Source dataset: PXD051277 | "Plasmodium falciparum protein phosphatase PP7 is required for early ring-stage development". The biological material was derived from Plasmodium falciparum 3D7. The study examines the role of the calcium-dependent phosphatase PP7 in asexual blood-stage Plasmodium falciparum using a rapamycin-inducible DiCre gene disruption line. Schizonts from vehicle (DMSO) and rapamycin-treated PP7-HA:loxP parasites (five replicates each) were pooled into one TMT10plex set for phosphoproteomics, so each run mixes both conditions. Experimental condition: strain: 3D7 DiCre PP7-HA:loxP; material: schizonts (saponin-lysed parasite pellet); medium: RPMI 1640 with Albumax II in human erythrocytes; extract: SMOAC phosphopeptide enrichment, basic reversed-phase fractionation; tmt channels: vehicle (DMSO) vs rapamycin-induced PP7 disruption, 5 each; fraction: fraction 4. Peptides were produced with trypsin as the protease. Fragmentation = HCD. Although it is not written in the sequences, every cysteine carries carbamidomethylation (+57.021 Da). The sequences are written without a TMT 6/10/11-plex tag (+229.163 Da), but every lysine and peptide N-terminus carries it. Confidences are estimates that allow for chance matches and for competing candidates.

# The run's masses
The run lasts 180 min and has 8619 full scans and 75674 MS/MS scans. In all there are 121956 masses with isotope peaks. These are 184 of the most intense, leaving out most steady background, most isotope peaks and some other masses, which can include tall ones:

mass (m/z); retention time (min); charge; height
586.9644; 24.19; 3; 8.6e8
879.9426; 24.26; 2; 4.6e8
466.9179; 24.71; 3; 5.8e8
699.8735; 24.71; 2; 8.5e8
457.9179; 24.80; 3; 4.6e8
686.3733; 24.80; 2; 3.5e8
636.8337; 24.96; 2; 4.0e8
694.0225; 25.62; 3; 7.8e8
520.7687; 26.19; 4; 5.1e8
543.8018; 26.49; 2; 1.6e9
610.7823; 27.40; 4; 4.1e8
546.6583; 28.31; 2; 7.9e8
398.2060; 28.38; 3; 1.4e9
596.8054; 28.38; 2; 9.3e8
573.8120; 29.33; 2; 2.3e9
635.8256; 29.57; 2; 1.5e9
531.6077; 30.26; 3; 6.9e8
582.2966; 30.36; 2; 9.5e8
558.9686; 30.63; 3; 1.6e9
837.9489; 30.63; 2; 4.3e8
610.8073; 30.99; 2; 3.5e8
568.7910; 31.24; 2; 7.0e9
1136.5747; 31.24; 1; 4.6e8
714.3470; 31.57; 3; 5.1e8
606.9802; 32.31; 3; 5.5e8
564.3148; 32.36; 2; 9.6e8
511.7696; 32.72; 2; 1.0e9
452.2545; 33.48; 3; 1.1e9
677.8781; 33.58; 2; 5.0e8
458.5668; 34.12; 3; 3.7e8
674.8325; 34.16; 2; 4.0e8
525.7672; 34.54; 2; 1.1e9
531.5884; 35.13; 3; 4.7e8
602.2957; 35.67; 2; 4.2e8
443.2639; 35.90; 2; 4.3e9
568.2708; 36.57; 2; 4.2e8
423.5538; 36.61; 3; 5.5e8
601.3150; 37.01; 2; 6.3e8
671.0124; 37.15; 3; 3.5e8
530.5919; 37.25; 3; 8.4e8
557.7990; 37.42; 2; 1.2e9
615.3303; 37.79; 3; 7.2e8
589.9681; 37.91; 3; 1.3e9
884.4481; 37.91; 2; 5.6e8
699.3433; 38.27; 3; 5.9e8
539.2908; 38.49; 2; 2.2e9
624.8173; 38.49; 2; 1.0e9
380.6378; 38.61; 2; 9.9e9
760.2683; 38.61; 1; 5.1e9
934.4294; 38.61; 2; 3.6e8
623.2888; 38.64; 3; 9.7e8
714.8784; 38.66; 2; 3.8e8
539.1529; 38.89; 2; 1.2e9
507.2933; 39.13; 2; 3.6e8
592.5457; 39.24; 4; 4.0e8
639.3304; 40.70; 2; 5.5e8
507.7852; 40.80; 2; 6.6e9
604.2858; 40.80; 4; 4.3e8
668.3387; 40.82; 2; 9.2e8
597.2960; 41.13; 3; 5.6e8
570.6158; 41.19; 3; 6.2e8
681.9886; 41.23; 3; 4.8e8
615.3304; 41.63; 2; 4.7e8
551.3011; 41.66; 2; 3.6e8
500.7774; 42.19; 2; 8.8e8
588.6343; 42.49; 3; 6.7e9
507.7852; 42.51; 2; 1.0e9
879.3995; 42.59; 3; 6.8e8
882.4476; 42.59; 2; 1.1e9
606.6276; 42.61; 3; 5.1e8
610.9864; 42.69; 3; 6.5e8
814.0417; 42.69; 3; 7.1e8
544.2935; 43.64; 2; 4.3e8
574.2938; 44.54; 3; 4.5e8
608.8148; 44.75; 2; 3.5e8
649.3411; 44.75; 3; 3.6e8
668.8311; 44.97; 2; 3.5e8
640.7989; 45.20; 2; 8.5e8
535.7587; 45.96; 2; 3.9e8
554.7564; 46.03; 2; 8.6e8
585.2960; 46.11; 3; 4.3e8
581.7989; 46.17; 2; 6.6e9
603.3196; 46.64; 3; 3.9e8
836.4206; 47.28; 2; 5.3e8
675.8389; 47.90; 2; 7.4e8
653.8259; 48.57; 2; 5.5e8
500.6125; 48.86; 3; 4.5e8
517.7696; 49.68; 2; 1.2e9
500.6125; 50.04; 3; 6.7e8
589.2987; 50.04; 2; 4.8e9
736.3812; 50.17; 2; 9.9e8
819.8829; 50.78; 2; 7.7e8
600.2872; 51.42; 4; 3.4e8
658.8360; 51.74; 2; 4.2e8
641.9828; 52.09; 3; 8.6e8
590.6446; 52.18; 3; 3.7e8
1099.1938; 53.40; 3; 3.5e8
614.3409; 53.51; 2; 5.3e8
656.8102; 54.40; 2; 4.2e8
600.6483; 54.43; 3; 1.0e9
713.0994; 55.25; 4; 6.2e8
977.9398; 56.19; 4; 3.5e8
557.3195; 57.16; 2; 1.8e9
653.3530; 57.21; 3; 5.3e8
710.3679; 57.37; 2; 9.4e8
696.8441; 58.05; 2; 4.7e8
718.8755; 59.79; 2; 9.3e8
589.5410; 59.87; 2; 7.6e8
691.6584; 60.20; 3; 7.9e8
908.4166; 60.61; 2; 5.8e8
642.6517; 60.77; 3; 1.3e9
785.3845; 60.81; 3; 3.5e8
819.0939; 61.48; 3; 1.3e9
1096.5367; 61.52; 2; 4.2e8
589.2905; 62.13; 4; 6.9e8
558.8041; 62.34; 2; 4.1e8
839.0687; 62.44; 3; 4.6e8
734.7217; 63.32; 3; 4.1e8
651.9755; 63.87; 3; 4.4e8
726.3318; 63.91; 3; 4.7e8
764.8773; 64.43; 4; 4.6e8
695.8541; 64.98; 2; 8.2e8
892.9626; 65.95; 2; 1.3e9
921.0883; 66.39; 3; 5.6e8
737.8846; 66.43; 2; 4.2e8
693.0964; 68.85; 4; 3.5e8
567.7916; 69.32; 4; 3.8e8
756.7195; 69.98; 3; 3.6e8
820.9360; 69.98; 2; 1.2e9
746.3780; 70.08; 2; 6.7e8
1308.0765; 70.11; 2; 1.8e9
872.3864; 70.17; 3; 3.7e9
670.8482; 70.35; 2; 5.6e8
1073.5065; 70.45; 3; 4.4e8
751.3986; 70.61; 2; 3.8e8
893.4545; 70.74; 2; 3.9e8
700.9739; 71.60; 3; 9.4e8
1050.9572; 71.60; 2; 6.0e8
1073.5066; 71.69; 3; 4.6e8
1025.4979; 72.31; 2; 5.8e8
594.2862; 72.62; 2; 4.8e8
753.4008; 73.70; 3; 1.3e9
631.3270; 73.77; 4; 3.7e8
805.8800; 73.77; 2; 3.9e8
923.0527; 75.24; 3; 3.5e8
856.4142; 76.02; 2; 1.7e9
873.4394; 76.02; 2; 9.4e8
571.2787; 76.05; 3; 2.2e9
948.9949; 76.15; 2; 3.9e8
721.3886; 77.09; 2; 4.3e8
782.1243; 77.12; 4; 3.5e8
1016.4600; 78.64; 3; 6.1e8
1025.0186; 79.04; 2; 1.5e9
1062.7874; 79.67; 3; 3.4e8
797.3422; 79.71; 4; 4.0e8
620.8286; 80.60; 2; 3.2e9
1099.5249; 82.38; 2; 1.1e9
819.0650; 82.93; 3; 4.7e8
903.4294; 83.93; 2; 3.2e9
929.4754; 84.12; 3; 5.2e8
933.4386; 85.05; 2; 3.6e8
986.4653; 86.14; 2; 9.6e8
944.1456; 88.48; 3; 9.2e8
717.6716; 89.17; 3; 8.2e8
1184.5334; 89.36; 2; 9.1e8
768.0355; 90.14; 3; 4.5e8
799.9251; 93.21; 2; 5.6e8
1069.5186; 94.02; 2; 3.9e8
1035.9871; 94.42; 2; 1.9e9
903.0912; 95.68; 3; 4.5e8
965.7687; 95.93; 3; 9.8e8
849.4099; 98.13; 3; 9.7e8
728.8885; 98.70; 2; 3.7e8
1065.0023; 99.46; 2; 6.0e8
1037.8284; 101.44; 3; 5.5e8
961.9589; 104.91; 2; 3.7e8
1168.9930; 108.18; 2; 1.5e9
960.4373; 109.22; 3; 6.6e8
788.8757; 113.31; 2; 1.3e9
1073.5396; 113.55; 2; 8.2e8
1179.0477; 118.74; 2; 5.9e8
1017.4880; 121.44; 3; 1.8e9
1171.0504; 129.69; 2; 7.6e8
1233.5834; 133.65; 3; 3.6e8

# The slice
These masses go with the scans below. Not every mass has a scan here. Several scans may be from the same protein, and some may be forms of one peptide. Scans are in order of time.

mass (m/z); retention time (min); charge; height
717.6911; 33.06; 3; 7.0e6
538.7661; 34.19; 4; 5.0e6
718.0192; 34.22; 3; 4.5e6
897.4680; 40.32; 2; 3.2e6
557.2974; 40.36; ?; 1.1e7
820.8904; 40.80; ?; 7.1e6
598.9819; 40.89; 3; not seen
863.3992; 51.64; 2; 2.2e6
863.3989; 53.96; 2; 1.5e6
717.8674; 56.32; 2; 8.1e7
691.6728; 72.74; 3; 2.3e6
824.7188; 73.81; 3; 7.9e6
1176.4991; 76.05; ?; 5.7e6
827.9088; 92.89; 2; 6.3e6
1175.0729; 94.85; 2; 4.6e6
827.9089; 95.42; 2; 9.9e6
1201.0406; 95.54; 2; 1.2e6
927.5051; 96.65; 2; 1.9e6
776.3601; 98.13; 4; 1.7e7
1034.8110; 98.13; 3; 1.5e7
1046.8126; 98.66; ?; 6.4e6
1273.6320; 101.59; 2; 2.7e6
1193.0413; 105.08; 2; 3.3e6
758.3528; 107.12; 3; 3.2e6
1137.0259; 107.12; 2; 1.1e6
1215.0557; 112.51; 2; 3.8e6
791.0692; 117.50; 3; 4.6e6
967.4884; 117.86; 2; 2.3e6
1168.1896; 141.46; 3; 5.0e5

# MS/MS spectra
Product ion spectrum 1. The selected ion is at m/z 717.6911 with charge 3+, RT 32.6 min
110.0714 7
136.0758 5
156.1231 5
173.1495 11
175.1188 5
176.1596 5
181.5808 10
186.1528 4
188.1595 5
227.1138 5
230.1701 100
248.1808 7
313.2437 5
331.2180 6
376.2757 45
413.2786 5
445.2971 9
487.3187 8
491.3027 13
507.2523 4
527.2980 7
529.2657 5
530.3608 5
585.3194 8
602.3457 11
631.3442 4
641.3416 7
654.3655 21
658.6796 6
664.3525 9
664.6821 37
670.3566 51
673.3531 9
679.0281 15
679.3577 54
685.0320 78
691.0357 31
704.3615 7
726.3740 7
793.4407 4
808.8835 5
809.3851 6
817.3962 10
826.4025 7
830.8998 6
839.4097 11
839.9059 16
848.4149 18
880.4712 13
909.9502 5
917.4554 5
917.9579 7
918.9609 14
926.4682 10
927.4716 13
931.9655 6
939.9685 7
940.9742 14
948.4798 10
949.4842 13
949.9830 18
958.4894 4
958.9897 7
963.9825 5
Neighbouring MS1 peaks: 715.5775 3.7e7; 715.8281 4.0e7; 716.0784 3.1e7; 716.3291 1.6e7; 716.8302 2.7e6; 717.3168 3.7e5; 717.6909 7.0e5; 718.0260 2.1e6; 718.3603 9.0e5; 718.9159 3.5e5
Peak annotations: 376.2757 = y1 +K | 491.3027 = y2 +D | 654.3655 = y3 +Y | 527.2980 = y7²⁺ | 641.3416 = y9²⁺ +NN | 331.2180 = b1 +T | 487.3187 = b2 +R | 602.3457 = b3 +D | 793.4407 = y4-NH3 | 880.4712 = y5-NH3 | 726.3740 = y11-H3PO4²⁺ | 585.3194 = b3-NH3 | 529.2657 = b8-H3PO4²⁺ | 839.4097 = b13-H3PO4²⁺ | 685.0320 = precursor-H3PO4³⁺ | 136.0758 = Imm-Y | 230.1701 = cleaved tag | 839.9059 = b13-H3PO4²⁺ isotope
Hits:
- TRDTS[Phospho]NNGVSRYDK, weak
- TRDT[Phospho]SNNGVSRYDK, weak
The peaks do not settle the modification site.
From: Uncharacterized protein (PF3D7_1207000, Q8I5X5)

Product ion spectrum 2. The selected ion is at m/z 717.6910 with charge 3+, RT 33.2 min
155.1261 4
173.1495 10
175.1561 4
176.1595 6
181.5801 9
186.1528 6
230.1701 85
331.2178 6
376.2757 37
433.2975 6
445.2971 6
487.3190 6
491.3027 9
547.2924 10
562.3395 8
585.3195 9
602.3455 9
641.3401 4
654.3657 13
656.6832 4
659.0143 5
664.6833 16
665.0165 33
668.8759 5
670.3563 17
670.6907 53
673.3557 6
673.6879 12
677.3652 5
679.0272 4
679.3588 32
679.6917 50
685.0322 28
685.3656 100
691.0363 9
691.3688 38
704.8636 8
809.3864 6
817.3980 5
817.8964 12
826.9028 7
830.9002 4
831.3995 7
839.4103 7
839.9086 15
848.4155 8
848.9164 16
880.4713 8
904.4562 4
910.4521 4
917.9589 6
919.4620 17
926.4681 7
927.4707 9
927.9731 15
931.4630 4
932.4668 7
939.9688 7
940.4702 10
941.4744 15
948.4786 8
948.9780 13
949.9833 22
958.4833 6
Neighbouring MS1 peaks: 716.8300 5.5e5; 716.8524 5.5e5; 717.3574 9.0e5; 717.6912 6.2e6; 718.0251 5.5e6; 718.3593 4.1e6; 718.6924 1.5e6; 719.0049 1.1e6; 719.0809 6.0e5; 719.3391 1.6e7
Peak annotations: 376.2757 = y1 +K | 491.3027 = y2 +D | 654.3657 = y3 +Y | 641.3401 = y9²⁺ | 331.2178 = b1 +T | 487.3190 = b2 +R | 602.3455 = b3 +D | 880.4713 = y5-NH3 | 585.3195 = b3-NH3 | 839.4103 = b13-H3PO4²⁺ | 685.0322 = precursor-H3PO4³⁺ | 230.1701 = cleaved tag
Hits:
- TRDTS[Phospho]NNGVSRYDK, weak
- TRDT[Phospho]SNNGVSRYDK, weak
The peaks do not settle the modification site.
From: Uncharacterized protein (PF3D7_1207000, Q8I5X5)

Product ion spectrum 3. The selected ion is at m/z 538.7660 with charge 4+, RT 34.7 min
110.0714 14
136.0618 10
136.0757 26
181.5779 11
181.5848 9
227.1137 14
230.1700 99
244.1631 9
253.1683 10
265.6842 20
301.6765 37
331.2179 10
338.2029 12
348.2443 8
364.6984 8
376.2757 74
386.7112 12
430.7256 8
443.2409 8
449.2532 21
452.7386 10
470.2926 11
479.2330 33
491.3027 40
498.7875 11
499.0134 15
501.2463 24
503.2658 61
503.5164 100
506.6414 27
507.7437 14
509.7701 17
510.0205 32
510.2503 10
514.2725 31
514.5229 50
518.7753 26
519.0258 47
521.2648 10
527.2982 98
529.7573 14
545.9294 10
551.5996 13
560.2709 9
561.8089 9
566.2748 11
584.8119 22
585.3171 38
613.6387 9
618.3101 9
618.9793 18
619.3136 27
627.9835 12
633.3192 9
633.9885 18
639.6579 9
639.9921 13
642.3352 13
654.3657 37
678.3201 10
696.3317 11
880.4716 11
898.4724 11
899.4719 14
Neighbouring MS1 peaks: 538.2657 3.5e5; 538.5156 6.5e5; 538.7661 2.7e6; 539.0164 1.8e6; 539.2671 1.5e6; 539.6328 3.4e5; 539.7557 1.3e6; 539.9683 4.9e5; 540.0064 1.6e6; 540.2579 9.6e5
Peak annotations: 376.2757 = y1 +K | 491.3027 = y2 +D | 654.3657 = y3 +Y | 449.2532 = y5²⁺ +SR | 498.7875 = y6²⁺ +V | 527.2982 = y7²⁺ +G | 584.8119 = y8²⁺ +N[Deamidated] | 331.2179 = b1 +T | 244.1631 = b2²⁺ +R | 301.6765 = b3²⁺ +D | 880.4716 = y5-NH3 | 633.3192 = y9-NH3²⁺ | 470.2926 = b2-NH3 | 585.3171 = b3-NH3 | 386.7112 = b5-H3PO4²⁺ | 501.2463 = b7-H3PO4²⁺ | 529.7573 = b8-H3PO4²⁺ | 514.2725 = precursor-H3PO4⁴⁺ | 136.0757 = Imm-Y | 230.1700 = cleaved tag | 514.5229 = precursor-H3PO4⁴⁺ isotope
Hits:
- TRDT[Phospho]SNN[Deamidated]GVSRYDK, strong
From: Uncharacterized protein (PF3D7_1207000, Q8I5X5)

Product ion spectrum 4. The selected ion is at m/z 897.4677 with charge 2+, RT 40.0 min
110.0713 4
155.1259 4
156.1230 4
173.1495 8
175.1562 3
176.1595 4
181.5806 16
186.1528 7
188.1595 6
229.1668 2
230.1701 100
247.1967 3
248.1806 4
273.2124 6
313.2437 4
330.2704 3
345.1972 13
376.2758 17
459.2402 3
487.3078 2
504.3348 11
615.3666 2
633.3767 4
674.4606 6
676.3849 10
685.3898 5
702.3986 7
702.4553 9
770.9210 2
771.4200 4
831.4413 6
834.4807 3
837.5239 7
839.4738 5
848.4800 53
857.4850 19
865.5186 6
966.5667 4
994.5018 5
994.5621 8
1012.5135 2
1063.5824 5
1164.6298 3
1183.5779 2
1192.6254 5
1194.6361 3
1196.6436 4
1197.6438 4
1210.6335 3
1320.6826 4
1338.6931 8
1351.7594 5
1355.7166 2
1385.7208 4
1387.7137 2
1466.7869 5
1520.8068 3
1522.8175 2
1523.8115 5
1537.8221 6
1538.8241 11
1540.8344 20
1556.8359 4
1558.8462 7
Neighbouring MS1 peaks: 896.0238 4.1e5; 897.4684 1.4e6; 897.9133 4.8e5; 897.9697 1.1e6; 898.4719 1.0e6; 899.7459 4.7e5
Peak annotations: 376.2758 = y1 +K | 504.3348 = y2 +Q | 633.3767 = y3 +E | 345.1972 = b1 +D | 702.4553 = b2 +K | 865.5186 = b3 +Y | 994.5621 = b4 +E | 487.3078 = y2-NH3 | 615.3666 = y3-H2O | 702.3986 = y4-H3PO4 | 831.4413 = y5-H3PO4 | 994.5018 = y6-H3PO4 | 1351.7594 = y7-H3PO4 | 676.3849 = y7-H3PO4²⁺ | 1063.5824 = b5-H3PO4 | 1192.6254 = b6-H3PO4 | 1320.6826 = b7-H3PO4 | 674.4606 = a2 | 837.5239 = a3 | 966.5667 = a4 | 848.4800 = precursor-H3PO4²⁺ | 230.1701 = cleaved tag
Hits:
- DKYES[Phospho]EQK, very strong
From: Uncharacterized protein (PF3D7_1207000, Q8I5X5)

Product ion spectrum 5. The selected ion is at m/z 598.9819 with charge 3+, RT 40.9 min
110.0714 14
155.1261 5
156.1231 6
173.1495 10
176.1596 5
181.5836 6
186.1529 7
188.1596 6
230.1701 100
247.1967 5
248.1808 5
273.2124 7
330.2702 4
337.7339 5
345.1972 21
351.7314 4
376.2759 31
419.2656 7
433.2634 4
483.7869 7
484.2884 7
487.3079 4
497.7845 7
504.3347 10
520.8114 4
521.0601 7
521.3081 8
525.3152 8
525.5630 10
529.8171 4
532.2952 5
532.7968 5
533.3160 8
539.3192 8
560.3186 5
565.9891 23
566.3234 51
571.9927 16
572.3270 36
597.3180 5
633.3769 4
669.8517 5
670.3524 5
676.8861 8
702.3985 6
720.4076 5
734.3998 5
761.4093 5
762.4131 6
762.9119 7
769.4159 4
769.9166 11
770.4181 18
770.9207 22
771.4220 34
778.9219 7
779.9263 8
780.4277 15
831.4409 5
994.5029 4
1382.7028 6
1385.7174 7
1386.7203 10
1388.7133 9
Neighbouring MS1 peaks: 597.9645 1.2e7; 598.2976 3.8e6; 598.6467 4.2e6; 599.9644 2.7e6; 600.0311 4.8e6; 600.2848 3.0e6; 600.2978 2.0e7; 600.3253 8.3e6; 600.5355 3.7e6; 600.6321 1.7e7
Peak annotations: 376.2759 = y1 +K | 504.3347 = y2 +Q | 633.3769 = y3 +E | 345.1972 = b1 +D | 351.7314 = b2²⁺ +K | 433.2634 = b3²⁺ +Y | 497.7845 = b4²⁺ +E | 487.3079 = y2-NH3 | 702.3985 = y4-H3PO4 | 831.4409 = y5-H3PO4 | 994.5029 = y6-H3PO4 | 532.2952 = b5-H3PO4²⁺ | 565.9891 = precursor-H3PO4³⁺ | 230.1701 = cleaved tag | 532.7968 = b5-H3PO4²⁺ isotope | 566.3234 = precursor-H3PO4³⁺ isotope
Hits:
- DKYES[Phospho]EQK at M+1, very strong
From: Uncharacterized protein (PF3D7_1207000, Q8I5X5)

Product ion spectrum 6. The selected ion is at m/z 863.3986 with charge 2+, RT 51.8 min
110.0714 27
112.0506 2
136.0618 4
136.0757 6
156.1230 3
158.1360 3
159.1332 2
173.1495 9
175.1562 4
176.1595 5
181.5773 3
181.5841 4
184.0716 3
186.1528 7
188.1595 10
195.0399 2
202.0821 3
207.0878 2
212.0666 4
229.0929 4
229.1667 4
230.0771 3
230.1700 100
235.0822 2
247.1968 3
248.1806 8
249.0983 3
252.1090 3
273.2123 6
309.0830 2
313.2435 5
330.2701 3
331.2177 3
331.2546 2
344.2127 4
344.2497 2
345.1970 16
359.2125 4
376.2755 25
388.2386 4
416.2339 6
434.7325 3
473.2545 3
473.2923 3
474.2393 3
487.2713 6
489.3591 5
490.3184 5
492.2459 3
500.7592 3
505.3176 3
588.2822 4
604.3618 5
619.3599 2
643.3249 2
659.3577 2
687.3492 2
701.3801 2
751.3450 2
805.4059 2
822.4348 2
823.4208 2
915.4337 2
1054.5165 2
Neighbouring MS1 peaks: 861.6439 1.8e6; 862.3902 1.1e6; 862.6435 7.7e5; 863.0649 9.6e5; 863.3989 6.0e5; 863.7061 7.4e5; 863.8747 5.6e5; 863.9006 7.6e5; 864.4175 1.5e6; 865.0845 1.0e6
Peak annotations: 376.2755 = y1 +K | 490.3184 = y2 +N | 604.3618 = y3 +N | 822.4348 = y5 +SM | 345.1970 = b1 +D | 416.2339 = b2 +A | 487.2713 = b3 +A | 473.2923 = y2-NH3 | 805.4059 = y5-NH3 | 1054.5165 = y7-H3PO4 | 643.3249 = b5-H3PO4 | 388.2386 = a2 | 136.0757 = Imm-Y | 230.1700 = cleaved tag
Hits:
- DAASS[Phospho]YSMNNK, weak
- DAAS[Phospho]SYSMNNK, very weak
The peaks do not settle the modification site.
From: Uncharacterized protein (PF3D7_1207000, Q8I5X5)

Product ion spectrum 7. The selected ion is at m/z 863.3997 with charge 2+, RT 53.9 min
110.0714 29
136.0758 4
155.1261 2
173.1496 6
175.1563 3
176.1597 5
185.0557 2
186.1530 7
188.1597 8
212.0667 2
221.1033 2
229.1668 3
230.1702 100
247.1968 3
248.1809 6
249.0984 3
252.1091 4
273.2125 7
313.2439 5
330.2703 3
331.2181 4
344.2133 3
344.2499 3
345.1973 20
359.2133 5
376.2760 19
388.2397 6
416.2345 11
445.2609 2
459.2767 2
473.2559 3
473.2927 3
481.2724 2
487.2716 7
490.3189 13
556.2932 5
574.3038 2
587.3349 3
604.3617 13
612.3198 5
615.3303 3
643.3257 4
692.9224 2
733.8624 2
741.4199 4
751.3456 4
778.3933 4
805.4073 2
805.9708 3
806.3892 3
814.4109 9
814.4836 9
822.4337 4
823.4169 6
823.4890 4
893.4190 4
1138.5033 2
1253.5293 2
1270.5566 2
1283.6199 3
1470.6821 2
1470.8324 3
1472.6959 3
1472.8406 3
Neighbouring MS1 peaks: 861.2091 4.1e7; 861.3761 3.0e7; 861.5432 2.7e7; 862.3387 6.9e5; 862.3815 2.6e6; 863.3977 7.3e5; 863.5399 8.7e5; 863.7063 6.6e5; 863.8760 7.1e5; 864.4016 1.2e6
Peak annotations: 376.2760 = y1 +K | 490.3189 = y2 +N | 604.3617 = y3 +N | 822.4337 = y5 +SM | 345.1973 = b1 +D | 416.2345 = b2 +A | 487.2716 = b3 +A | 574.3038 = b4 +S | 473.2927 = y2-NH3 | 587.3349 = y3-NH3 | 805.4073 = y5-NH3 | 1283.6199 = y10-H3PO4 | 556.2932 = b4-H2O | 643.3257 = b5-H3PO4 | 806.3892 = b6-H3PO4 | 893.4190 = b7-H3PO4 | 1138.5033 = b9-H3PO4 | 388.2397 = a2 | 459.2767 = a3 | 814.4109 = precursor-H3PO4²⁺ | 136.0758 = Imm-Y | 230.1702 = cleaved tag
Hits:
- DAASS[Phospho]YSMNNK, strong
- DAAS[Phospho]SYSMNNK, very weak
The peaks do not settle the modification site.
From: Uncharacterized protein (PF3D7_1207000, Q8I5X5)

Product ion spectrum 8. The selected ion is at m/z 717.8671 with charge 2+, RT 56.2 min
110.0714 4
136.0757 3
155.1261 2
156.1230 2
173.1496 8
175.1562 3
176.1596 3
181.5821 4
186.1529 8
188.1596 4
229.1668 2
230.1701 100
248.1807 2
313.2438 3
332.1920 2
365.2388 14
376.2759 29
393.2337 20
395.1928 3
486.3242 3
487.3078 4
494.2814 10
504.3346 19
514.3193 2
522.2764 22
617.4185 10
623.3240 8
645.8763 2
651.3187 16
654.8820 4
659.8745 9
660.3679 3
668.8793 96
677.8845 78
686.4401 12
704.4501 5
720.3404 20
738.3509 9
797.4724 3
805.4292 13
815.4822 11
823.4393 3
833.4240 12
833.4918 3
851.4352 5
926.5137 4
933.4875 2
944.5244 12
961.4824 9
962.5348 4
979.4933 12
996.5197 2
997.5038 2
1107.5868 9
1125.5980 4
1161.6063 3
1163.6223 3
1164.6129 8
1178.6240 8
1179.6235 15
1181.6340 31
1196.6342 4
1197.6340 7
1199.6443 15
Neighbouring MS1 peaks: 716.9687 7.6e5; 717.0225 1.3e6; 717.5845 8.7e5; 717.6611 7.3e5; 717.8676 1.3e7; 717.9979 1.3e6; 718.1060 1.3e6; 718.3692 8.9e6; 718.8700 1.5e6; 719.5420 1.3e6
Peak annotations: 376.2759 = y1 +K | 504.3346 = y2 +Q | 617.4185 = y3 +I | 393.2337 = b1 +Y | 522.2764 = b2 +E | 651.3187 = b3 +E | 486.3242 = y2-H2O | 487.3078 = y2-NH3 | 686.4401 = y4-H3PO4 | 815.4822 = y5-H3PO4 | 944.5244 = y6-H3PO4 | 720.3404 = b4-H3PO4 | 833.4240 = b5-H3PO4 | 961.4824 = b6-H3PO4 | 365.2388 = a1 | 494.2814 = a2 | 623.3240 = a3 | 668.8793 = precursor-H3PO4²⁺ | 136.0757 = Imm-Y | 230.1701 = cleaved tag
Hits:
- YEES[Phospho]IQK, very strong
From: Uncharacterized protein (PF3D7_1207000, Q8I5X5)

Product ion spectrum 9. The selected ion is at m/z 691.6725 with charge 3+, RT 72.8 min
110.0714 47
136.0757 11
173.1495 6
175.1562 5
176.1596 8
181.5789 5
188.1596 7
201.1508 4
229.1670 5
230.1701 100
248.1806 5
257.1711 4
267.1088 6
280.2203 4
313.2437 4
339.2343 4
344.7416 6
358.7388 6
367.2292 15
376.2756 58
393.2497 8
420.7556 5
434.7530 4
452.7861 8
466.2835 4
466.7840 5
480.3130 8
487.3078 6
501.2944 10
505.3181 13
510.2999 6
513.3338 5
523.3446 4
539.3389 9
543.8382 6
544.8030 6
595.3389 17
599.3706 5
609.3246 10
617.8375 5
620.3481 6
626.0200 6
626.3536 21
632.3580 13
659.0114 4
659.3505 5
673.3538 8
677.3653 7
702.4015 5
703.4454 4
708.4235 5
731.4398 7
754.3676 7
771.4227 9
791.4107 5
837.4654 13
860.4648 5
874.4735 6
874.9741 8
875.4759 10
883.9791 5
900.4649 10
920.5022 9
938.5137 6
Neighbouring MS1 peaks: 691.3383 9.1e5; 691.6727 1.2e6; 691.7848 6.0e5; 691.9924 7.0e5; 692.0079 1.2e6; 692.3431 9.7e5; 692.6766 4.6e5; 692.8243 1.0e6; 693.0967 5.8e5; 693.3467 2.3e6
Peak annotations: 376.2756 = y1 +K | 539.3389 = y2 +Y | 702.4015 = y3 +Y | 367.2292 = b1 +H | 480.3130 = b2 +L | 595.3389 = b3 +D | 708.4235 = b4 +L | 837.4654 = b5 +E | 938.5137 = b6 +T | 771.4227 = y4-H3PO4 | 900.4649 = y5-H3PO4 | 920.5022 = b6-H2O | 339.2343 = a1 | 659.0114 = precursor-H3PO4³⁺ | 110.0714 = Imm-H | 136.0757 = Imm-Y | 230.1701 = cleaved tag | 659.3505 = precursor-H3PO4³⁺ isotope
Hits:
- HLDLETHES[Phospho]YYK, very strong
From: Uncharacterized protein (PF3D7_1207000, Q8I5X5)

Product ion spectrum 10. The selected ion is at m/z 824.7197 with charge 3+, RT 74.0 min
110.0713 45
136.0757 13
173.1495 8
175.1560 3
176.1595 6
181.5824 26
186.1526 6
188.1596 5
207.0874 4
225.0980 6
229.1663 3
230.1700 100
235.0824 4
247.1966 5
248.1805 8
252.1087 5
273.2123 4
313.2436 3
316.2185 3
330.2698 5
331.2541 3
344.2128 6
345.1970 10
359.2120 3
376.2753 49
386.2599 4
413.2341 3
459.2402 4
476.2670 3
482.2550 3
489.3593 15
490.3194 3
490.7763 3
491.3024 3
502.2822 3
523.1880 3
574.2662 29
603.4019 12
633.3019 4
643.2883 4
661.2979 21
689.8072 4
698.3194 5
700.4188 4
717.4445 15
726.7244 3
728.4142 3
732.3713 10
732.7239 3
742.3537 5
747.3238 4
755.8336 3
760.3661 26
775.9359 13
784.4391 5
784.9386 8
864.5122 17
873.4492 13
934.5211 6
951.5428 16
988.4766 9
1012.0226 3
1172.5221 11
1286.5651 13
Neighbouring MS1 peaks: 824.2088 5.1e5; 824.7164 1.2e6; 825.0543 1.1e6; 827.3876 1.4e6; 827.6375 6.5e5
Peak annotations: 376.2753 = y1 +K | 489.3593 = y2 +L | 603.4019 = y3 +N | 717.4445 = y4 +N | 864.5122 = y5 +F | 951.5428 = y6 +S | 345.1970 = b1 +D | 459.2402 = b2 +N | 574.2662 = b3 +D | 661.2979 = b4 +S | 760.3661 = b5 +V | 873.4492 = b6 +I | 988.4766 = b7 +D | 700.4188 = y4-NH3 | 934.5211 = y6-NH3 | 643.2883 = b4-H2O | 742.3537 = b5-H2O | 1172.5221 = b9-H3PO4 | 1286.5651 = b10-H3PO4 | 755.8336 = b12-H3PO4²⁺ | 633.3019 = a4 | 732.3713 = a5 | 207.0874 = int(HS-H2O) | 225.0980 = int(HS) | 252.1087 = int(NH) | 110.0713 = Imm-H | 230.1700 = cleaved tag
Hits:
- DNDSVIDS[Phospho]DNHSFNNLK, very strong
From: Uncharacterized protein (PF3D7_1207000, Q8I5X5)

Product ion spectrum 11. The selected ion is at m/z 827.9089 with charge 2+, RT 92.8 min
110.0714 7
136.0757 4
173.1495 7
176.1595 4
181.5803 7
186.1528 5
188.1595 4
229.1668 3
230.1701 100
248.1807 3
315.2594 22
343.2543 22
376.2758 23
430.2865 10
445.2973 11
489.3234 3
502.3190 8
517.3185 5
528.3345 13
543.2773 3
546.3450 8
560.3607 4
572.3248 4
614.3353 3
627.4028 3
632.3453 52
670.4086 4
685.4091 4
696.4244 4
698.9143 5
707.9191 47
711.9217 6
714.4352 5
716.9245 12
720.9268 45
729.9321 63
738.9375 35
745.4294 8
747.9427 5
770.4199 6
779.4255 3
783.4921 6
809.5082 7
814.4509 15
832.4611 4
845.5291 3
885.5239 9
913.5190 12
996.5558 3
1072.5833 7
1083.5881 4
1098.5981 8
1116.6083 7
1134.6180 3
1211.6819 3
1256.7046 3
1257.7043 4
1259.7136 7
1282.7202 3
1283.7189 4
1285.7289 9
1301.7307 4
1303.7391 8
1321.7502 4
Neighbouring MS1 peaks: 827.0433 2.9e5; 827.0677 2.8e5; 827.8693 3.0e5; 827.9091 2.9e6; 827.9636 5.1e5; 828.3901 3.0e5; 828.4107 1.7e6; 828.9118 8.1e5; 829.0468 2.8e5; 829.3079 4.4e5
Peak annotations: 376.2758 = y1 +K | 543.2773 = y2 +S[Phospho] | 343.2543 = b1 +I | 430.2865 = b2 +S | 517.3185 = b3 +S | 632.3453 = b4 +D | 745.4294 = b5 +I | 445.2973 = y2-H3PO4 | 546.3450 = y3-H3PO4 | 614.3353 = b4-H2O | 814.4509 = b6-H3PO4 | 913.5190 = b7-H3PO4 | 315.2594 = a1 | 489.3234 = a3 | 230.1701 = cleaved tag
Hits:
- ISSDIS[Phospho]VTS[Phospho]K, strong
From: Uncharacterized protein (PF3D7_1207000, Q8I5X5)

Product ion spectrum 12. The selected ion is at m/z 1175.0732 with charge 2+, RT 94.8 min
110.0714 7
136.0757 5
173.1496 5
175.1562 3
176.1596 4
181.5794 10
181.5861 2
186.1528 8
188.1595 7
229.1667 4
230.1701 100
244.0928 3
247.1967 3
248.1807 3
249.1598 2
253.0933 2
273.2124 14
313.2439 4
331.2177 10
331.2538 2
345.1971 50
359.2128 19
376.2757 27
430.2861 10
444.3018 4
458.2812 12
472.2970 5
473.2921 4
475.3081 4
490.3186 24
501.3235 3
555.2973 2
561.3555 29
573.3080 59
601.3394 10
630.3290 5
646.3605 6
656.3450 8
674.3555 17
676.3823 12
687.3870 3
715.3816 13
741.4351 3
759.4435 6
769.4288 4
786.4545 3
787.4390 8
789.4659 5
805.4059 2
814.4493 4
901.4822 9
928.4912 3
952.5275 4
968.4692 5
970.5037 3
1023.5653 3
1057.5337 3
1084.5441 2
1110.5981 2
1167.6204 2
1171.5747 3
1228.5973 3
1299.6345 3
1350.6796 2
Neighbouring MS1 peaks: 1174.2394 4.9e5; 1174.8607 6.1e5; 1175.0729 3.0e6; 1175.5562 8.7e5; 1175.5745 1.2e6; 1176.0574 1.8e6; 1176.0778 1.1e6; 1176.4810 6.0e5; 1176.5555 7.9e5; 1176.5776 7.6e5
Peak annotations: 376.2757 = y1 +K | 490.3186 = y2 +N | 561.3555 = y3 +A | 676.3823 = y4 +D | 789.4659 = y5 +I | 952.5275 = y6 +Y | 1023.5653 = y7 +A | 1110.5981 = y8 +S | 1167.6204 = y9 +G | 345.1971 = b1 +D | 458.2812 = b2 +I | 573.3080 = b3 +D | 674.3555 = b4 +T | 787.4390 = b5 +L | 901.4822 = b6 +N | 473.2921 = y2-NH3 | 1350.6796 = y11-H3PO4 | 555.2973 = b3-H2O | 656.3450 = b4-H2O | 769.4288 = b5-H2O | 970.5037 = b7-H3PO4 | 1084.5441 = b8-H3PO4 | 1228.5973 = b10-H3PO4 | 1299.6345 = b11-H3PO4 | 430.2861 = a2 | 646.3605 = a4 | 759.4435 = a5 | 136.0757 = Imm-Y | 230.1701 = cleaved tag
Hits:
- DIDTLNS[Phospho]NGSAYIDANK, very strong
From: Uncharacterized protein (PF3D7_1207000, Q8I5X5)

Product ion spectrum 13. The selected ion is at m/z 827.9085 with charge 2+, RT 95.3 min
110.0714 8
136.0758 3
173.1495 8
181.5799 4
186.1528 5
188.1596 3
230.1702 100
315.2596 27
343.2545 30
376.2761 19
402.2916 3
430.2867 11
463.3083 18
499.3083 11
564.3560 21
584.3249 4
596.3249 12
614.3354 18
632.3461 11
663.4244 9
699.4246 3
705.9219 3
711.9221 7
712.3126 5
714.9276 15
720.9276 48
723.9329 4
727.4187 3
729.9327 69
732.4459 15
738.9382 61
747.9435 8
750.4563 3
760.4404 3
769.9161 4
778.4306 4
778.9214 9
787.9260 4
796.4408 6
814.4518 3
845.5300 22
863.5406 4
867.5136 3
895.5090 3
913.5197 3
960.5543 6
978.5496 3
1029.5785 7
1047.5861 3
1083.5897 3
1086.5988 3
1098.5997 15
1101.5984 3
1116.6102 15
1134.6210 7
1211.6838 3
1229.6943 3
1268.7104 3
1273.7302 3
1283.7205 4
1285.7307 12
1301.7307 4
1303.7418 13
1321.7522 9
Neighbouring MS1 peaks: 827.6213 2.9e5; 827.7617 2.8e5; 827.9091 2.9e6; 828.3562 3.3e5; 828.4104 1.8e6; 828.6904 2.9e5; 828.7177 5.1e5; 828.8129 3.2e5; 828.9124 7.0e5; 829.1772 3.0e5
Same precursor as scan 11, but 3 min later. A modification may sit on another residue here, which would move the fragments between the two sites. Shared peaks include scan 11's b1, b2 and y1.
Peak annotations: 376.2761 = y1 +K | 463.3083 = y2 +S | 564.3560 = y3 +T | 663.4244 = y4 +V | 343.2545 = b1 +I | 430.2867 = b2 +S | 712.3126 = b4 +S[Phospho]D | 732.4459 = y5-H3PO4 | 845.5300 = y6-H3PO4 | 960.5543 = y7-H3PO4 | 499.3083 = b3-H3PO4 | 614.3354 = b4-H3PO4 | 727.4187 = b5-H3PO4 | 315.2596 = a1 | 402.2916 = a2 | 778.9214 = precursor-H3PO4²⁺ | 230.1702 = cleaved tag
Hits:
- ISS[Phospho]DIS[Phospho]VTSK, strong
- IS[Phospho]SDIS[Phospho]VTSK, very weak
The peaks do not settle the modification site.
From: Uncharacterized protein (PF3D7_1207000, Q8I5X5)

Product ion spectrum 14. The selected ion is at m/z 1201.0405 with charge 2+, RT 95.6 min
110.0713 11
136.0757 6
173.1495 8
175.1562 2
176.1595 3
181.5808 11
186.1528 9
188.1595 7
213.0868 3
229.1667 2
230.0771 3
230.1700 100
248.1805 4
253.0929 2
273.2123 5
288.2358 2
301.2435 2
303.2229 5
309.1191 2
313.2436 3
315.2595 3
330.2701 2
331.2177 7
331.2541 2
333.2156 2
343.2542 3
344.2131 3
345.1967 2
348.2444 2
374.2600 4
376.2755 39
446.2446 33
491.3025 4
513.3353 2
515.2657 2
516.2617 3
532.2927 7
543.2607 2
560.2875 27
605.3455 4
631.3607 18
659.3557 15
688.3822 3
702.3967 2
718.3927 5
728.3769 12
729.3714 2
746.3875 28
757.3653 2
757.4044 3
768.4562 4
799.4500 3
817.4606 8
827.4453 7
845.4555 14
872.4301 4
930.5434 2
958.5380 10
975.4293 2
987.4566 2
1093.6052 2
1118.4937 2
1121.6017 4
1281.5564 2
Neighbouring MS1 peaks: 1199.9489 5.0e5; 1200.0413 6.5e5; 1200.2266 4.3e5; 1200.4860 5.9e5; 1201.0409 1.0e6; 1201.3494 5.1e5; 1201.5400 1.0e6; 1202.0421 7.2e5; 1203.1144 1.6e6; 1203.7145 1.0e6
Peak annotations: 376.2755 = y1 +K | 491.3025 = y2 +D | 605.3455 = y3 +N | 331.2177 = b1 +T | 446.2446 = b2 +D | 560.2875 = b3 +N | 659.3557 = b4 +V | 746.3875 = b5 +S | 845.4555 = b6 +V | 958.5380 = b7 +I | 1121.6017 = b8 +Y | 543.2607 = b3-NH3 | 728.3769 = b5-H2O | 827.4453 = b6-H2O | 303.2229 = a1 | 532.2927 = a3 | 631.3607 = a4 | 718.3927 = a5 | 817.4606 = a6 | 930.5434 = a7 | 1093.6052 = a8 | 230.0771 = int(DN) | 136.0757 = Imm-Y | 230.1700 = cleaved tag
Hits:
- TDNVSVIYM[Oxidation]DDS[Phospho]MNDK, weak
- TDNVSVIYMDDS[Phospho]M[Oxidation]NDK, weak
- TDNVSVIY[Phospho]MDDSM[Oxidation]NDK, very weak
The peaks do not settle the modification site.
From: Uncharacterized protein (PF3D7_1207000, Q8I5X5)

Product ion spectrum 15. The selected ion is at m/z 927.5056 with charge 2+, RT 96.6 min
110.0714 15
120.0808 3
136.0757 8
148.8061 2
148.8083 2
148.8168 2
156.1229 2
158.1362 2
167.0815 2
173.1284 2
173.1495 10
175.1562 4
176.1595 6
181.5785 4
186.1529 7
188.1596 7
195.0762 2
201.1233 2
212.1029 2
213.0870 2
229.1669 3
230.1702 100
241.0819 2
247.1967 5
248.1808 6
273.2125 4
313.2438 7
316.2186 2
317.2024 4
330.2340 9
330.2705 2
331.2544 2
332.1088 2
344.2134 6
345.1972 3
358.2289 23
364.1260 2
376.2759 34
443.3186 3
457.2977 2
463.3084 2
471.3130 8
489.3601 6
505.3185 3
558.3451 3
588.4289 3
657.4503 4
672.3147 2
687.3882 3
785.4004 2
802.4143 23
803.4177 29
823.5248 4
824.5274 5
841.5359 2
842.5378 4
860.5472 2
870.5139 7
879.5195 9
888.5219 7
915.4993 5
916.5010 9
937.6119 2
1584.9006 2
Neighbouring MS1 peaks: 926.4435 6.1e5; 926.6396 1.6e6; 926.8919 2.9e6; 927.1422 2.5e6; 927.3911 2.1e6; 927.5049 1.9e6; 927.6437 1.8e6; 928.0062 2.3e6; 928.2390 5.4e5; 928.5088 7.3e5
Peak annotations: 376.2759 = y1 +K | 489.3601 = y2 +I | 588.4289 = y3 +V | 358.2289 = b1 +Q | 471.3130 = b2 +I | 558.3451 = b3 +S | 687.3882 = b4 +E | 802.4143 = b5 +D | 915.4993 = b6 +I | 657.4503 = y4-H3PO4 | 841.5359 = y6-H3PO4 | 330.2340 = a1 | 443.3186 = a2 | 332.1088 = int(SED) | 230.1702 = cleaved tag
Hits:
- QISEDIPSS[Phospho]VIK, strong
- QISEDIPS[Phospho]SVIK, very weak
The peaks do not settle the modification site.
From: Uncharacterized protein (PF3D7_1207000, Q8I5X5)

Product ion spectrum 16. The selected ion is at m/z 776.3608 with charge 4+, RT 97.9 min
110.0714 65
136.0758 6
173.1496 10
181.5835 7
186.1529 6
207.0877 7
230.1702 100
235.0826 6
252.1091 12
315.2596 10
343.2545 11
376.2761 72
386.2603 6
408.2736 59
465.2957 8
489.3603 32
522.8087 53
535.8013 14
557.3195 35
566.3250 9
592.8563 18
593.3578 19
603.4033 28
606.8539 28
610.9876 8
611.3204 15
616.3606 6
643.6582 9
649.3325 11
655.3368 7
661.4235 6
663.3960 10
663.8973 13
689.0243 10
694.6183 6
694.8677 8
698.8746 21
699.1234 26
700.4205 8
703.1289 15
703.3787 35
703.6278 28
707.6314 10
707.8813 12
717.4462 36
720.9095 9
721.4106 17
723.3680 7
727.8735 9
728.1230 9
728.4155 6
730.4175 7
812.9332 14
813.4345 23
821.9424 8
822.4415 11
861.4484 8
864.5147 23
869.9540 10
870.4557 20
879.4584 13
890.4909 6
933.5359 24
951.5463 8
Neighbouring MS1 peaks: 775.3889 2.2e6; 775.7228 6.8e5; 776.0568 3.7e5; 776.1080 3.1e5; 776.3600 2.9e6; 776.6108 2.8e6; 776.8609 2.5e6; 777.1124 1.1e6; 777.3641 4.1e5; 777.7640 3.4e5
Against scan 10, this peptide measures about 630.28 Da heavier. Shared peaks include scan 10's y1, y2, y3, y4 and y5.
Peak annotations: 376.2761 = y1 +K | 489.3603 = y2 +L | 603.4033 = y3 +N | 717.4462 = y4 +N | 864.5147 = y5 +F | 343.2545 = b1 +I | 408.2736 = b3²⁺ +KD | 465.2957 = b4²⁺ +N | 522.8087 = b5²⁺ +D | 700.4205 = y4-NH3 | 933.5359 = y6-H3PO4 | 535.8013 = y7-H3PO4²⁺ | 557.3195 = b6-H3PO4²⁺ | 606.8539 = b7-H3PO4²⁺ | 663.3960 = b8-H3PO4²⁺ | 703.3787 = b8-H2O²⁺ | 720.9095 = b9-H3PO4²⁺ | 315.2596 = a1 | 252.1091 = int(NH) | 110.0714 = Imm-H | 230.1702 = cleaved tag | 663.8973 = b8-H3PO4²⁺ isotope
Hits:
- IKDNDS[Phospho]VIDS[Phospho]DNHS[Phospho]FNNLK, very strong
From: Uncharacterized protein (PF3D7_1207000, Q8I5X5)

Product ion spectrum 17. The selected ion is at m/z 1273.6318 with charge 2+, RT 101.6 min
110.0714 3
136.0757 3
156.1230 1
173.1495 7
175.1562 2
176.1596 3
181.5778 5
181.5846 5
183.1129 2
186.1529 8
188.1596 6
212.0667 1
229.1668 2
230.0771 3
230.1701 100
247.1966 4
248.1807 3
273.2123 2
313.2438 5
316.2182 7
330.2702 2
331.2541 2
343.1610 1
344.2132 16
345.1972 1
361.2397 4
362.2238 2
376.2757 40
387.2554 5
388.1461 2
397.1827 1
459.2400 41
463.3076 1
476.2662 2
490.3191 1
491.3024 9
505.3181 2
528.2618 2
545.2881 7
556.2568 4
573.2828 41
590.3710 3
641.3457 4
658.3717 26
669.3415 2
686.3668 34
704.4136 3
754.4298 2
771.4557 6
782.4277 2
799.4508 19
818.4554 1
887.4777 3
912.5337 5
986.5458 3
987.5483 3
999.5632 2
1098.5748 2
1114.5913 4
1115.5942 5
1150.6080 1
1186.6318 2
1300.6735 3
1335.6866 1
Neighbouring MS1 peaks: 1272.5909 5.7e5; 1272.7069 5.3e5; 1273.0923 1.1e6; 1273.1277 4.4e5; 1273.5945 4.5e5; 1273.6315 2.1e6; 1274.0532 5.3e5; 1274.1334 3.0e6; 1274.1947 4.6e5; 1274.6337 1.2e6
Peak annotations: 376.2757 = y1 +K | 491.3024 = y2 +D | 590.3710 = y3 +V | 704.4136 = y4 +N | 818.4554 = y5 +N | 344.2132 = b1 +N | 459.2400 = b2 +D | 573.2828 = b3 +N | 686.3668 = b4 +L | 799.4508 = b5 +I | 912.5337 = b6 +I | 999.5632 = b7 +S | 1114.5913 = b8 +D | 887.4777 = y6-H3PO4 | 986.5458 = y7-H3PO4 | 556.2568 = b3-NH3 | 669.3415 = b4-NH3 | 782.4277 = b5-NH3 | 316.2182 = a1 | 545.2881 = a3 | 658.3717 = a4 | 771.4557 = a5 | 230.0771 = int(DN) | 343.1610 = int(DNL) | 388.1461 = int(SDAN) | 136.0757 = Imm-Y | 230.1701 = cleaved tag | 987.5483 = y7-H3PO4 isotope | 1115.5942 = b8 isotope
Hits:
- NDNLIISDANYVS[Phospho]NNVDK, strong
From: Uncharacterized protein (PF3D7_1207000, Q8I5X5)

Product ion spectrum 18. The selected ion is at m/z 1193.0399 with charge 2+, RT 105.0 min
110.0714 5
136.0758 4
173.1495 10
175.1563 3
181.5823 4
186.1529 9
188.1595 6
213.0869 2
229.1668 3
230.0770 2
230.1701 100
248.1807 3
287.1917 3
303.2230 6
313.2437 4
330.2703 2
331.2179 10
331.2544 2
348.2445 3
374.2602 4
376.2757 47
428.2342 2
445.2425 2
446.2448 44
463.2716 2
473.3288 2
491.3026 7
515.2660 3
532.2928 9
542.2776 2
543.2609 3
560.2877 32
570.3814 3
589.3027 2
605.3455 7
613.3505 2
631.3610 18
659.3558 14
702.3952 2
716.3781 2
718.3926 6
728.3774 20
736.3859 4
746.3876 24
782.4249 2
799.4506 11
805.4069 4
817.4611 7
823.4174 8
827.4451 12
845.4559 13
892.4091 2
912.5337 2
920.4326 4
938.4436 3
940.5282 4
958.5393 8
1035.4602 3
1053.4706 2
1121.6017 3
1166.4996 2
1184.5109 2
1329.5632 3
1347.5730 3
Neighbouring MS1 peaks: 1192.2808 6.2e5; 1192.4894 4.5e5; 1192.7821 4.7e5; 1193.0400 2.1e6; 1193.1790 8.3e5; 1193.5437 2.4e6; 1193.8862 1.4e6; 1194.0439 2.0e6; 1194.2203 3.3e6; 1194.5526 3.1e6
Peak annotations: 376.2757 = y1 +K | 491.3026 = y2 +D | 605.3455 = y3 +N | 736.3859 = y4 +M | 823.4174 = y5 +S | 938.4436 = y6 +D | 1053.4706 = y7 +D | 1184.5109 = y8 +M | 331.2179 = b1 +T | 446.2448 = b2 +D | 560.2877 = b3 +N | 659.3558 = b4 +V | 746.3876 = b5 +S | 845.4559 = b6 +V | 958.5393 = b7 +I | 805.4069 = y5-H2O | 920.4326 = y6-H2O | 1035.4602 = y7-H2O | 1166.4996 = y8-H2O | 428.2342 = b2-H2O | 542.2776 = b3-H2O | 543.2609 = b3-NH3 | 728.3774 = b5-H2O | 827.4451 = b6-H2O | 940.5282 = b7-H2O | 303.2230 = a1 | 532.2928 = a3 | 631.3610 = a4 | 718.3926 = a5 | 817.4611 = a6 | 230.0770 = int(DN) | 136.0758 = Imm-Y | 230.1701 = cleaved tag
Hits:
- TDNVSVIY[Phospho]MDDSMNDK, moderate
- TDNVSVIYMDDS[Phospho]MNDK, very weak
The peaks do not settle the modification site.
From: Uncharacterized protein (PF3D7_1207000, Q8I5X5)

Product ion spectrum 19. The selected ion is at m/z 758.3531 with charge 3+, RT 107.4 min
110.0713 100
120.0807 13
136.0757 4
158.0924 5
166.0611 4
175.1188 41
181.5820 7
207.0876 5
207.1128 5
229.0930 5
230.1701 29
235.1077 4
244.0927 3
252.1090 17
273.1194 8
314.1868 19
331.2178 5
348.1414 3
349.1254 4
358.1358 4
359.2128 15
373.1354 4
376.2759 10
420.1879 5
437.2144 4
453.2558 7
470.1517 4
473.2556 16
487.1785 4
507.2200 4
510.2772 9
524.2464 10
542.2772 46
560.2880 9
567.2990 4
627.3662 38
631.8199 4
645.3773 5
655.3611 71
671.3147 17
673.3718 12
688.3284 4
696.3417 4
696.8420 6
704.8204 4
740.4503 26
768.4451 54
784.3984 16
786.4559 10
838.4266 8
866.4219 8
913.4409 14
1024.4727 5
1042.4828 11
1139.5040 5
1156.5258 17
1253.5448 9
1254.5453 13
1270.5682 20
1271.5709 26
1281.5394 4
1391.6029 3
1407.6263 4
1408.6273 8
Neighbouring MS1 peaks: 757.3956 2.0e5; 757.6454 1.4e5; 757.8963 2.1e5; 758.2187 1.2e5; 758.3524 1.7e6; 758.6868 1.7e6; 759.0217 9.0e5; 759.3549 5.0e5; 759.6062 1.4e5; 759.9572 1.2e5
Peak annotations: 175.1188 = y1 +R | 437.2144 = y3 +FD | 524.2464 = y4 +S | 671.3147 = y5 +F | 784.3984 = y6 +L | 913.4409 = y7 +E | 1042.4828 = y8 +E | 1156.5258 = y9 +N | 1270.5682 = y10 +N | 1407.6263 = y11 +H | 359.2128 = b1 +E | 473.2556 = b2 +N | 866.4219 = b5 +S[Phospho]LI | 158.0924 = y1-NH3 | 273.1194 = y2-NH3 | 420.1879 = y3-NH3 | 507.2200 = y4-NH3 | 1024.4727 = y8-H2O | 1139.5040 = y9-NH3 | 1253.5448 = y10-NH3 | 542.2772 = b3-H3PO4 | 655.3611 = b4-H3PO4 | 768.4451 = b5-H3PO4 | 453.2558 = b6-H3PO4²⁺ | 510.2772 = b7-H3PO4²⁺ | 567.2990 = b8-H3PO4²⁺ | 631.8199 = b9-H3PO4²⁺ | 696.3417 = b10-H3PO4²⁺ | 331.2178 = a1 | 838.4266 = a5 | 207.1128 = int(FS-CO) | 229.0930 = int(NN) | 235.1077 = int(FS) | 244.0927 = int(NE) | 252.1090 = int(HN) | 358.1358 = int(NNE) | 373.1354 = int(NEE) | 487.1785 = int(NNEE) | 110.0713 = Imm-H | 120.0807 = Imm-F | 230.1701 = cleaved tag | 696.8420 = b10-H3PO4²⁺ isotope | 1254.5453 = y10-NH3 isotope | 1271.5709 = y10 isotope
Hits:
- ENS[Phospho]LIHNNEELFSFDR, very strong
From: Uncharacterized protein (PF3D7_1207000, Q8I5X5)

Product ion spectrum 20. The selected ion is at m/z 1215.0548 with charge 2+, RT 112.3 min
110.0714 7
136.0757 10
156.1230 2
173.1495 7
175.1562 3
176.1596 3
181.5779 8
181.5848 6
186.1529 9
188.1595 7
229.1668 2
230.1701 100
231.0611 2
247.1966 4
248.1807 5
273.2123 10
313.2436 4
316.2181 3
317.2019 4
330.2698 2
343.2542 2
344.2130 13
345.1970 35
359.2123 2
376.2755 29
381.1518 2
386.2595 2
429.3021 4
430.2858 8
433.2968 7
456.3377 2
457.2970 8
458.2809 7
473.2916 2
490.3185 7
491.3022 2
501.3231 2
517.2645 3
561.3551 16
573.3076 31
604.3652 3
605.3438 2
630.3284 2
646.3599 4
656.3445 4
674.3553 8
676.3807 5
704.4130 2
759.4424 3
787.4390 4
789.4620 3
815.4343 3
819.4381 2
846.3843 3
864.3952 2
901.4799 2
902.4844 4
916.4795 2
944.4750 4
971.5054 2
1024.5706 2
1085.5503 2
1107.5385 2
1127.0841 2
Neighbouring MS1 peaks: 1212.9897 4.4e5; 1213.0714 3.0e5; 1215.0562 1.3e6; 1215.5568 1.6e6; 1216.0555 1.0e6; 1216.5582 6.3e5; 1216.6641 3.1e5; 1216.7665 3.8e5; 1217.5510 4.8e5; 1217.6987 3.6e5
Against scan 12, this peptide measures about 79.96 Da heavier. Shared peaks include that scan's b4, b5, b6, y1, y2, y3, y4 and y5.
Peak annotations: 376.2755 = y1 +K | 490.3185 = y2 +N | 561.3551 = y3 +A | 676.3807 = y4 +D | 789.4620 = y5 +I | 345.1970 = b1 +D | 458.2809 = b2 +I | 573.3076 = b3 +D | 674.3553 = b4 +T | 787.4390 = b5 +L | 901.4799 = b6 +N | 473.2916 = y2-NH3 | 656.3445 = b4-H2O | 317.2019 = a1 | 430.2858 = a2 | 646.3599 = a4 | 759.4424 = a5 | 136.0757 = Imm-Y | 230.1701 = cleaved tag
Hits:
- DIDTLNS[Phospho]NGS[Phospho]AYIDANK, weak
- DIDTLNSNGS[Phospho]AY[Phospho]IDANK, very weak
- DIDTLNS[Phospho]NGSAY[Phospho]IDANK, very weak
The peaks do not settle the modification site.
From: Uncharacterized protein (PF3D7_1207000, Q8I5X5)

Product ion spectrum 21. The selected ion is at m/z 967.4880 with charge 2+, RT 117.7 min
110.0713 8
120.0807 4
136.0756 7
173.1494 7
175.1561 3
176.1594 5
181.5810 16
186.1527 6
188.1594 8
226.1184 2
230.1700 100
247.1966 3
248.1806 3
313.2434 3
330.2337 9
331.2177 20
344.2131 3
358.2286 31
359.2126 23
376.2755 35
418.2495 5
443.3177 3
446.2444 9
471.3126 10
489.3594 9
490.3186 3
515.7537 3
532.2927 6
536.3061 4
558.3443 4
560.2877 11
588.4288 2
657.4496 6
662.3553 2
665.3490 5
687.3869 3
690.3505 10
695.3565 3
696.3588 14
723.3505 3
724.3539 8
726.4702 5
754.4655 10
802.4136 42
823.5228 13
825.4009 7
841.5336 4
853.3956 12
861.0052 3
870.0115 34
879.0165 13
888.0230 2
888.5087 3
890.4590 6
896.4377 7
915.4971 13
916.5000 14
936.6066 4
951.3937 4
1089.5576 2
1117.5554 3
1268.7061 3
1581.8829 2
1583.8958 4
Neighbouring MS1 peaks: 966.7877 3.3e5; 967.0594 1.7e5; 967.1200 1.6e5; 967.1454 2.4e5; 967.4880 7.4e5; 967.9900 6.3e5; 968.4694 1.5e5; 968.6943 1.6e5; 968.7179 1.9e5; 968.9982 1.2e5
Against scan 15, the neutral mass is about 79.96 Da heavier. The peaks in common include scan 15's b2, b3, b4, b5, b6, y1, y2 and y3.
Peak annotations: 376.2755 = y1 +K | 489.3594 = y2 +I | 588.4288 = y3 +V | 358.2286 = b1 +Q | 471.3126 = b2 +I | 558.3443 = b3 +S | 687.3869 = b4 +E | 802.4136 = b5 +D | 915.4971 = b6 +I | 657.4496 = y4-H3PO4 | 330.2337 = a1 | 443.3177 = a2 | 230.1700 = cleaved tag | 916.5000 = b6 isotope
Hits:
- QISEDIPS[Phospho]S[Phospho]VIK, very strong
From: Uncharacterized protein (PF3D7_1207000, Q8I5X5)

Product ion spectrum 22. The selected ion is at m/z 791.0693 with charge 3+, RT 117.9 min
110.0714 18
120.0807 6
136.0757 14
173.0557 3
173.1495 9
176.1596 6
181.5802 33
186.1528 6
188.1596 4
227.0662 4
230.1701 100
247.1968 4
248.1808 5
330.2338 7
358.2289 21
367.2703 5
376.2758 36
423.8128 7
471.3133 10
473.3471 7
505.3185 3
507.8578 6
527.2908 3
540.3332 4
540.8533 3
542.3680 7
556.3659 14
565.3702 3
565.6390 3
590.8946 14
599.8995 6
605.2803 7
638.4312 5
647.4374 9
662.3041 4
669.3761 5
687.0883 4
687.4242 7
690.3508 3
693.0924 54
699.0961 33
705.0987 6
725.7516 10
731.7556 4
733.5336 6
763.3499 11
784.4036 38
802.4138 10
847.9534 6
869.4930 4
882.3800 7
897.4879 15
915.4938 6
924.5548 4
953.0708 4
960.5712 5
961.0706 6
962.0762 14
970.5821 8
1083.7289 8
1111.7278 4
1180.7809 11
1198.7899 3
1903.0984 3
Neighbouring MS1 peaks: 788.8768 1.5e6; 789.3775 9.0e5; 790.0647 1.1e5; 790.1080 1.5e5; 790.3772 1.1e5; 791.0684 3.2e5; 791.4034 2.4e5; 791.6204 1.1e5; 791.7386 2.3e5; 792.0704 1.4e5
Against scan 21, the neutral mass is about 437.22 Da heavier. Recurring here: scan 21's b1, b2 and y1.
Peak annotations: 376.2758 = y1 +K | 733.5336 = y2 +K | 367.2703 = y2²⁺ | 423.8128 = y3²⁺ +I | 473.3471 = y4²⁺ +V | 358.2289 = b1 +Q | 471.3133 = b2 +I | 882.3800 = b5 +S[Phospho]ED | 507.8578 = y5-H3PO4²⁺ | 540.3332 = b3-H3PO4 | 669.3761 = b4-H3PO4 | 784.4036 = b5-H3PO4 | 897.4879 = b6-H3PO4 | 330.2338 = a1 | 230.1701 = cleaved tag
Hits:
- QIS[Phospho]EDIPS[Phospho]S[Phospho]VIKK, very strong
From: Uncharacterized protein (PF3D7_1207000, Q8I5X5)

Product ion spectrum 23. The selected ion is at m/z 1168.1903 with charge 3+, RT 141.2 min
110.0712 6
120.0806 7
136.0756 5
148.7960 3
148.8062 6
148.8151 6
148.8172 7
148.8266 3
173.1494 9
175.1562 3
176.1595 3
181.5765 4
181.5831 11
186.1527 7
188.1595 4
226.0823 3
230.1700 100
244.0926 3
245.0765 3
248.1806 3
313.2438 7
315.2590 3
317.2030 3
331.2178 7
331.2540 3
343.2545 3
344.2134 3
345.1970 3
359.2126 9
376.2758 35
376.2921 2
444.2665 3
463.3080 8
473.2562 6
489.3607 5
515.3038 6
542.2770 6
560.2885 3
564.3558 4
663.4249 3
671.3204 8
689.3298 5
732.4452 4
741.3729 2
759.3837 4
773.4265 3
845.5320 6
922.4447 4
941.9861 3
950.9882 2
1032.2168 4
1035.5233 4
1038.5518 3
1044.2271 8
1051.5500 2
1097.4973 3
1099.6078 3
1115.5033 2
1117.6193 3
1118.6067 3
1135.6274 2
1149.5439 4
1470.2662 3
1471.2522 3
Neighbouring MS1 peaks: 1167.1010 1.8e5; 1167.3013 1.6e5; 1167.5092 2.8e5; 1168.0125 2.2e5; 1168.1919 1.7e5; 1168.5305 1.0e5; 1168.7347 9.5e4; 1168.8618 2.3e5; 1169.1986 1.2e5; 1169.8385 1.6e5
Compared with scan 13, the neutral mass is about 1847.75 Da heavier. The peaks in common include that scan's y1, y2, y3 and y4.
Peak annotations: 376.2758 = y1 +K | 463.3080 = y2 +S | 564.3558 = y3 +T | 663.4249 = y4 +V | 359.2126 = b1 +E | 473.2562 = b2 +N | 560.2885 = b3 +S | 689.3298 = b4 +E | 732.4452 = y5-H3PO4 | 845.5320 = y6-H3PO4 | 542.2770 = b3-H2O | 671.3204 = b4-H2O | 1115.5033 = b8-H3PO4 | 331.2178 = a1 | 230.1700 = cleaved tag
Hits:
- ENSEIES[Phospho]DIEANKIS[Phospho]S[Phospho]DIS[Phospho]VTSK, strong
From: Uncharacterized protein (PF3D7_1207000, Q8I5X5)

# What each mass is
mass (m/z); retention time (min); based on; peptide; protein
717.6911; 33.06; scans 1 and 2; TRDTS[Phospho]NNGVSRYDK (site uncertain); Uncharacterized protein (Q8I5X5)
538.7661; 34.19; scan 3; TRDT[Phospho]SNN[Deamidated]GVSRYDK; Uncharacterized protein (Q8I5X5)
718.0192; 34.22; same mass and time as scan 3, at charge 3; TRDT[Phospho]SNN[Deamidated]GVSRYDK; Uncharacterized protein (Q8I5X5)
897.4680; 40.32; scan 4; DKYES[Phospho]EQK; Uncharacterized protein (Q8I5X5)
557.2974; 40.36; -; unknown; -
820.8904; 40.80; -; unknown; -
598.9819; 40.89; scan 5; DKYES[Phospho]EQK at M+1; Uncharacterized protein (Q8I5X5)
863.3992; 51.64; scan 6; DAASS[Phospho]YSMNNK (site uncertain); Uncharacterized protein (Q8I5X5)
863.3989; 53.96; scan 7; DAASS[Phospho]YSMNNK (site uncertain); Uncharacterized protein (Q8I5X5)
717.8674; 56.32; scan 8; YEES[Phospho]IQK; Uncharacterized protein (Q8I5X5)
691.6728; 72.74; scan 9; HLDLETHES[Phospho]YYK; Uncharacterized protein (Q8I5X5)
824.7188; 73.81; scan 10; DNDSVIDS[Phospho]DNHSFNNLK; Uncharacterized protein (Q8I5X5)
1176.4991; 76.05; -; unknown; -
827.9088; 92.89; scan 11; ISSDIS[Phospho]VTS[Phospho]K; Uncharacterized protein (Q8I5X5)
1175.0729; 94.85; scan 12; DIDTLNS[Phospho]NGSAYIDANK; Uncharacterized protein (Q8I5X5)
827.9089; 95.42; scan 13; ISS[Phospho]DIS[Phospho]VTSK (site uncertain); Uncharacterized protein (Q8I5X5)
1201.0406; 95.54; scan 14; TDNVSVIYM[Oxidation]DDS[Phospho]MNDK (site uncertain); Uncharacterized protein (Q8I5X5)
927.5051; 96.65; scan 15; QISEDIPSS[Phospho]VIK (site uncertain); Uncharacterized protein (Q8I5X5)
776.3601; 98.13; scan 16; IKDNDS[Phospho]VIDS[Phospho]DNHS[Phospho]FNNLK; Uncharacterized protein (Q8I5X5)
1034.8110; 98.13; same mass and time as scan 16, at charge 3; IKDNDS[Phospho]VIDS[Phospho]DNHS[Phospho]FNNLK; Uncharacterized protein (Q8I5X5)
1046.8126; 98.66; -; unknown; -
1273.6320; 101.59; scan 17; NDNLIISDANYVS[Phospho]NNVDK; Uncharacterized protein (Q8I5X5)
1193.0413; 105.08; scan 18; TDNVSVIY[Phospho]MDDSMNDK (site uncertain); Uncharacterized protein (Q8I5X5)
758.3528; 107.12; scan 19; ENS[Phospho]LIHNNEELFSFDR; Uncharacterized protein (Q8I5X5)
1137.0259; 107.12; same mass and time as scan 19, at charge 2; ENS[Phospho]LIHNNEELFSFDR; Uncharacterized protein (Q8I5X5)
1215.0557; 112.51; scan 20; DIDTLNS[Phospho]NGS[Phospho]AYIDANK (site uncertain); Uncharacterized protein (Q8I5X5)
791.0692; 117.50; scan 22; QIS[Phospho]EDIPS[Phospho]S[Phospho]VIKK; Uncharacterized protein (Q8I5X5)
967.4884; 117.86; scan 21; QISEDIPS[Phospho]S[Phospho]VIK; Uncharacterized protein (Q8I5X5)
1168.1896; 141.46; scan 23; ENSEIES[Phospho]DIEANKIS[Phospho]S[Phospho]DIS[Phospho]VTSK; Uncharacterized protein (Q8I5X5)

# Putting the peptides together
- Scans 1, 2, 3, 4, 5, 6, 7, 8, 9, 10, 11, 12, 13, 14, 15, 16, 17, 18, 19, 20, 21, 22 and 23: 15 peptides of Uncharacterized protein (PF3D7_1207000, Q8I5X5). These scans cover residues 65-87, 146-164, 245-256, 266-278, 400-416, 482-489, 617-630, 833-848, 1265-1271, 1675-1703 and 1721-1736 of its 2612 residues.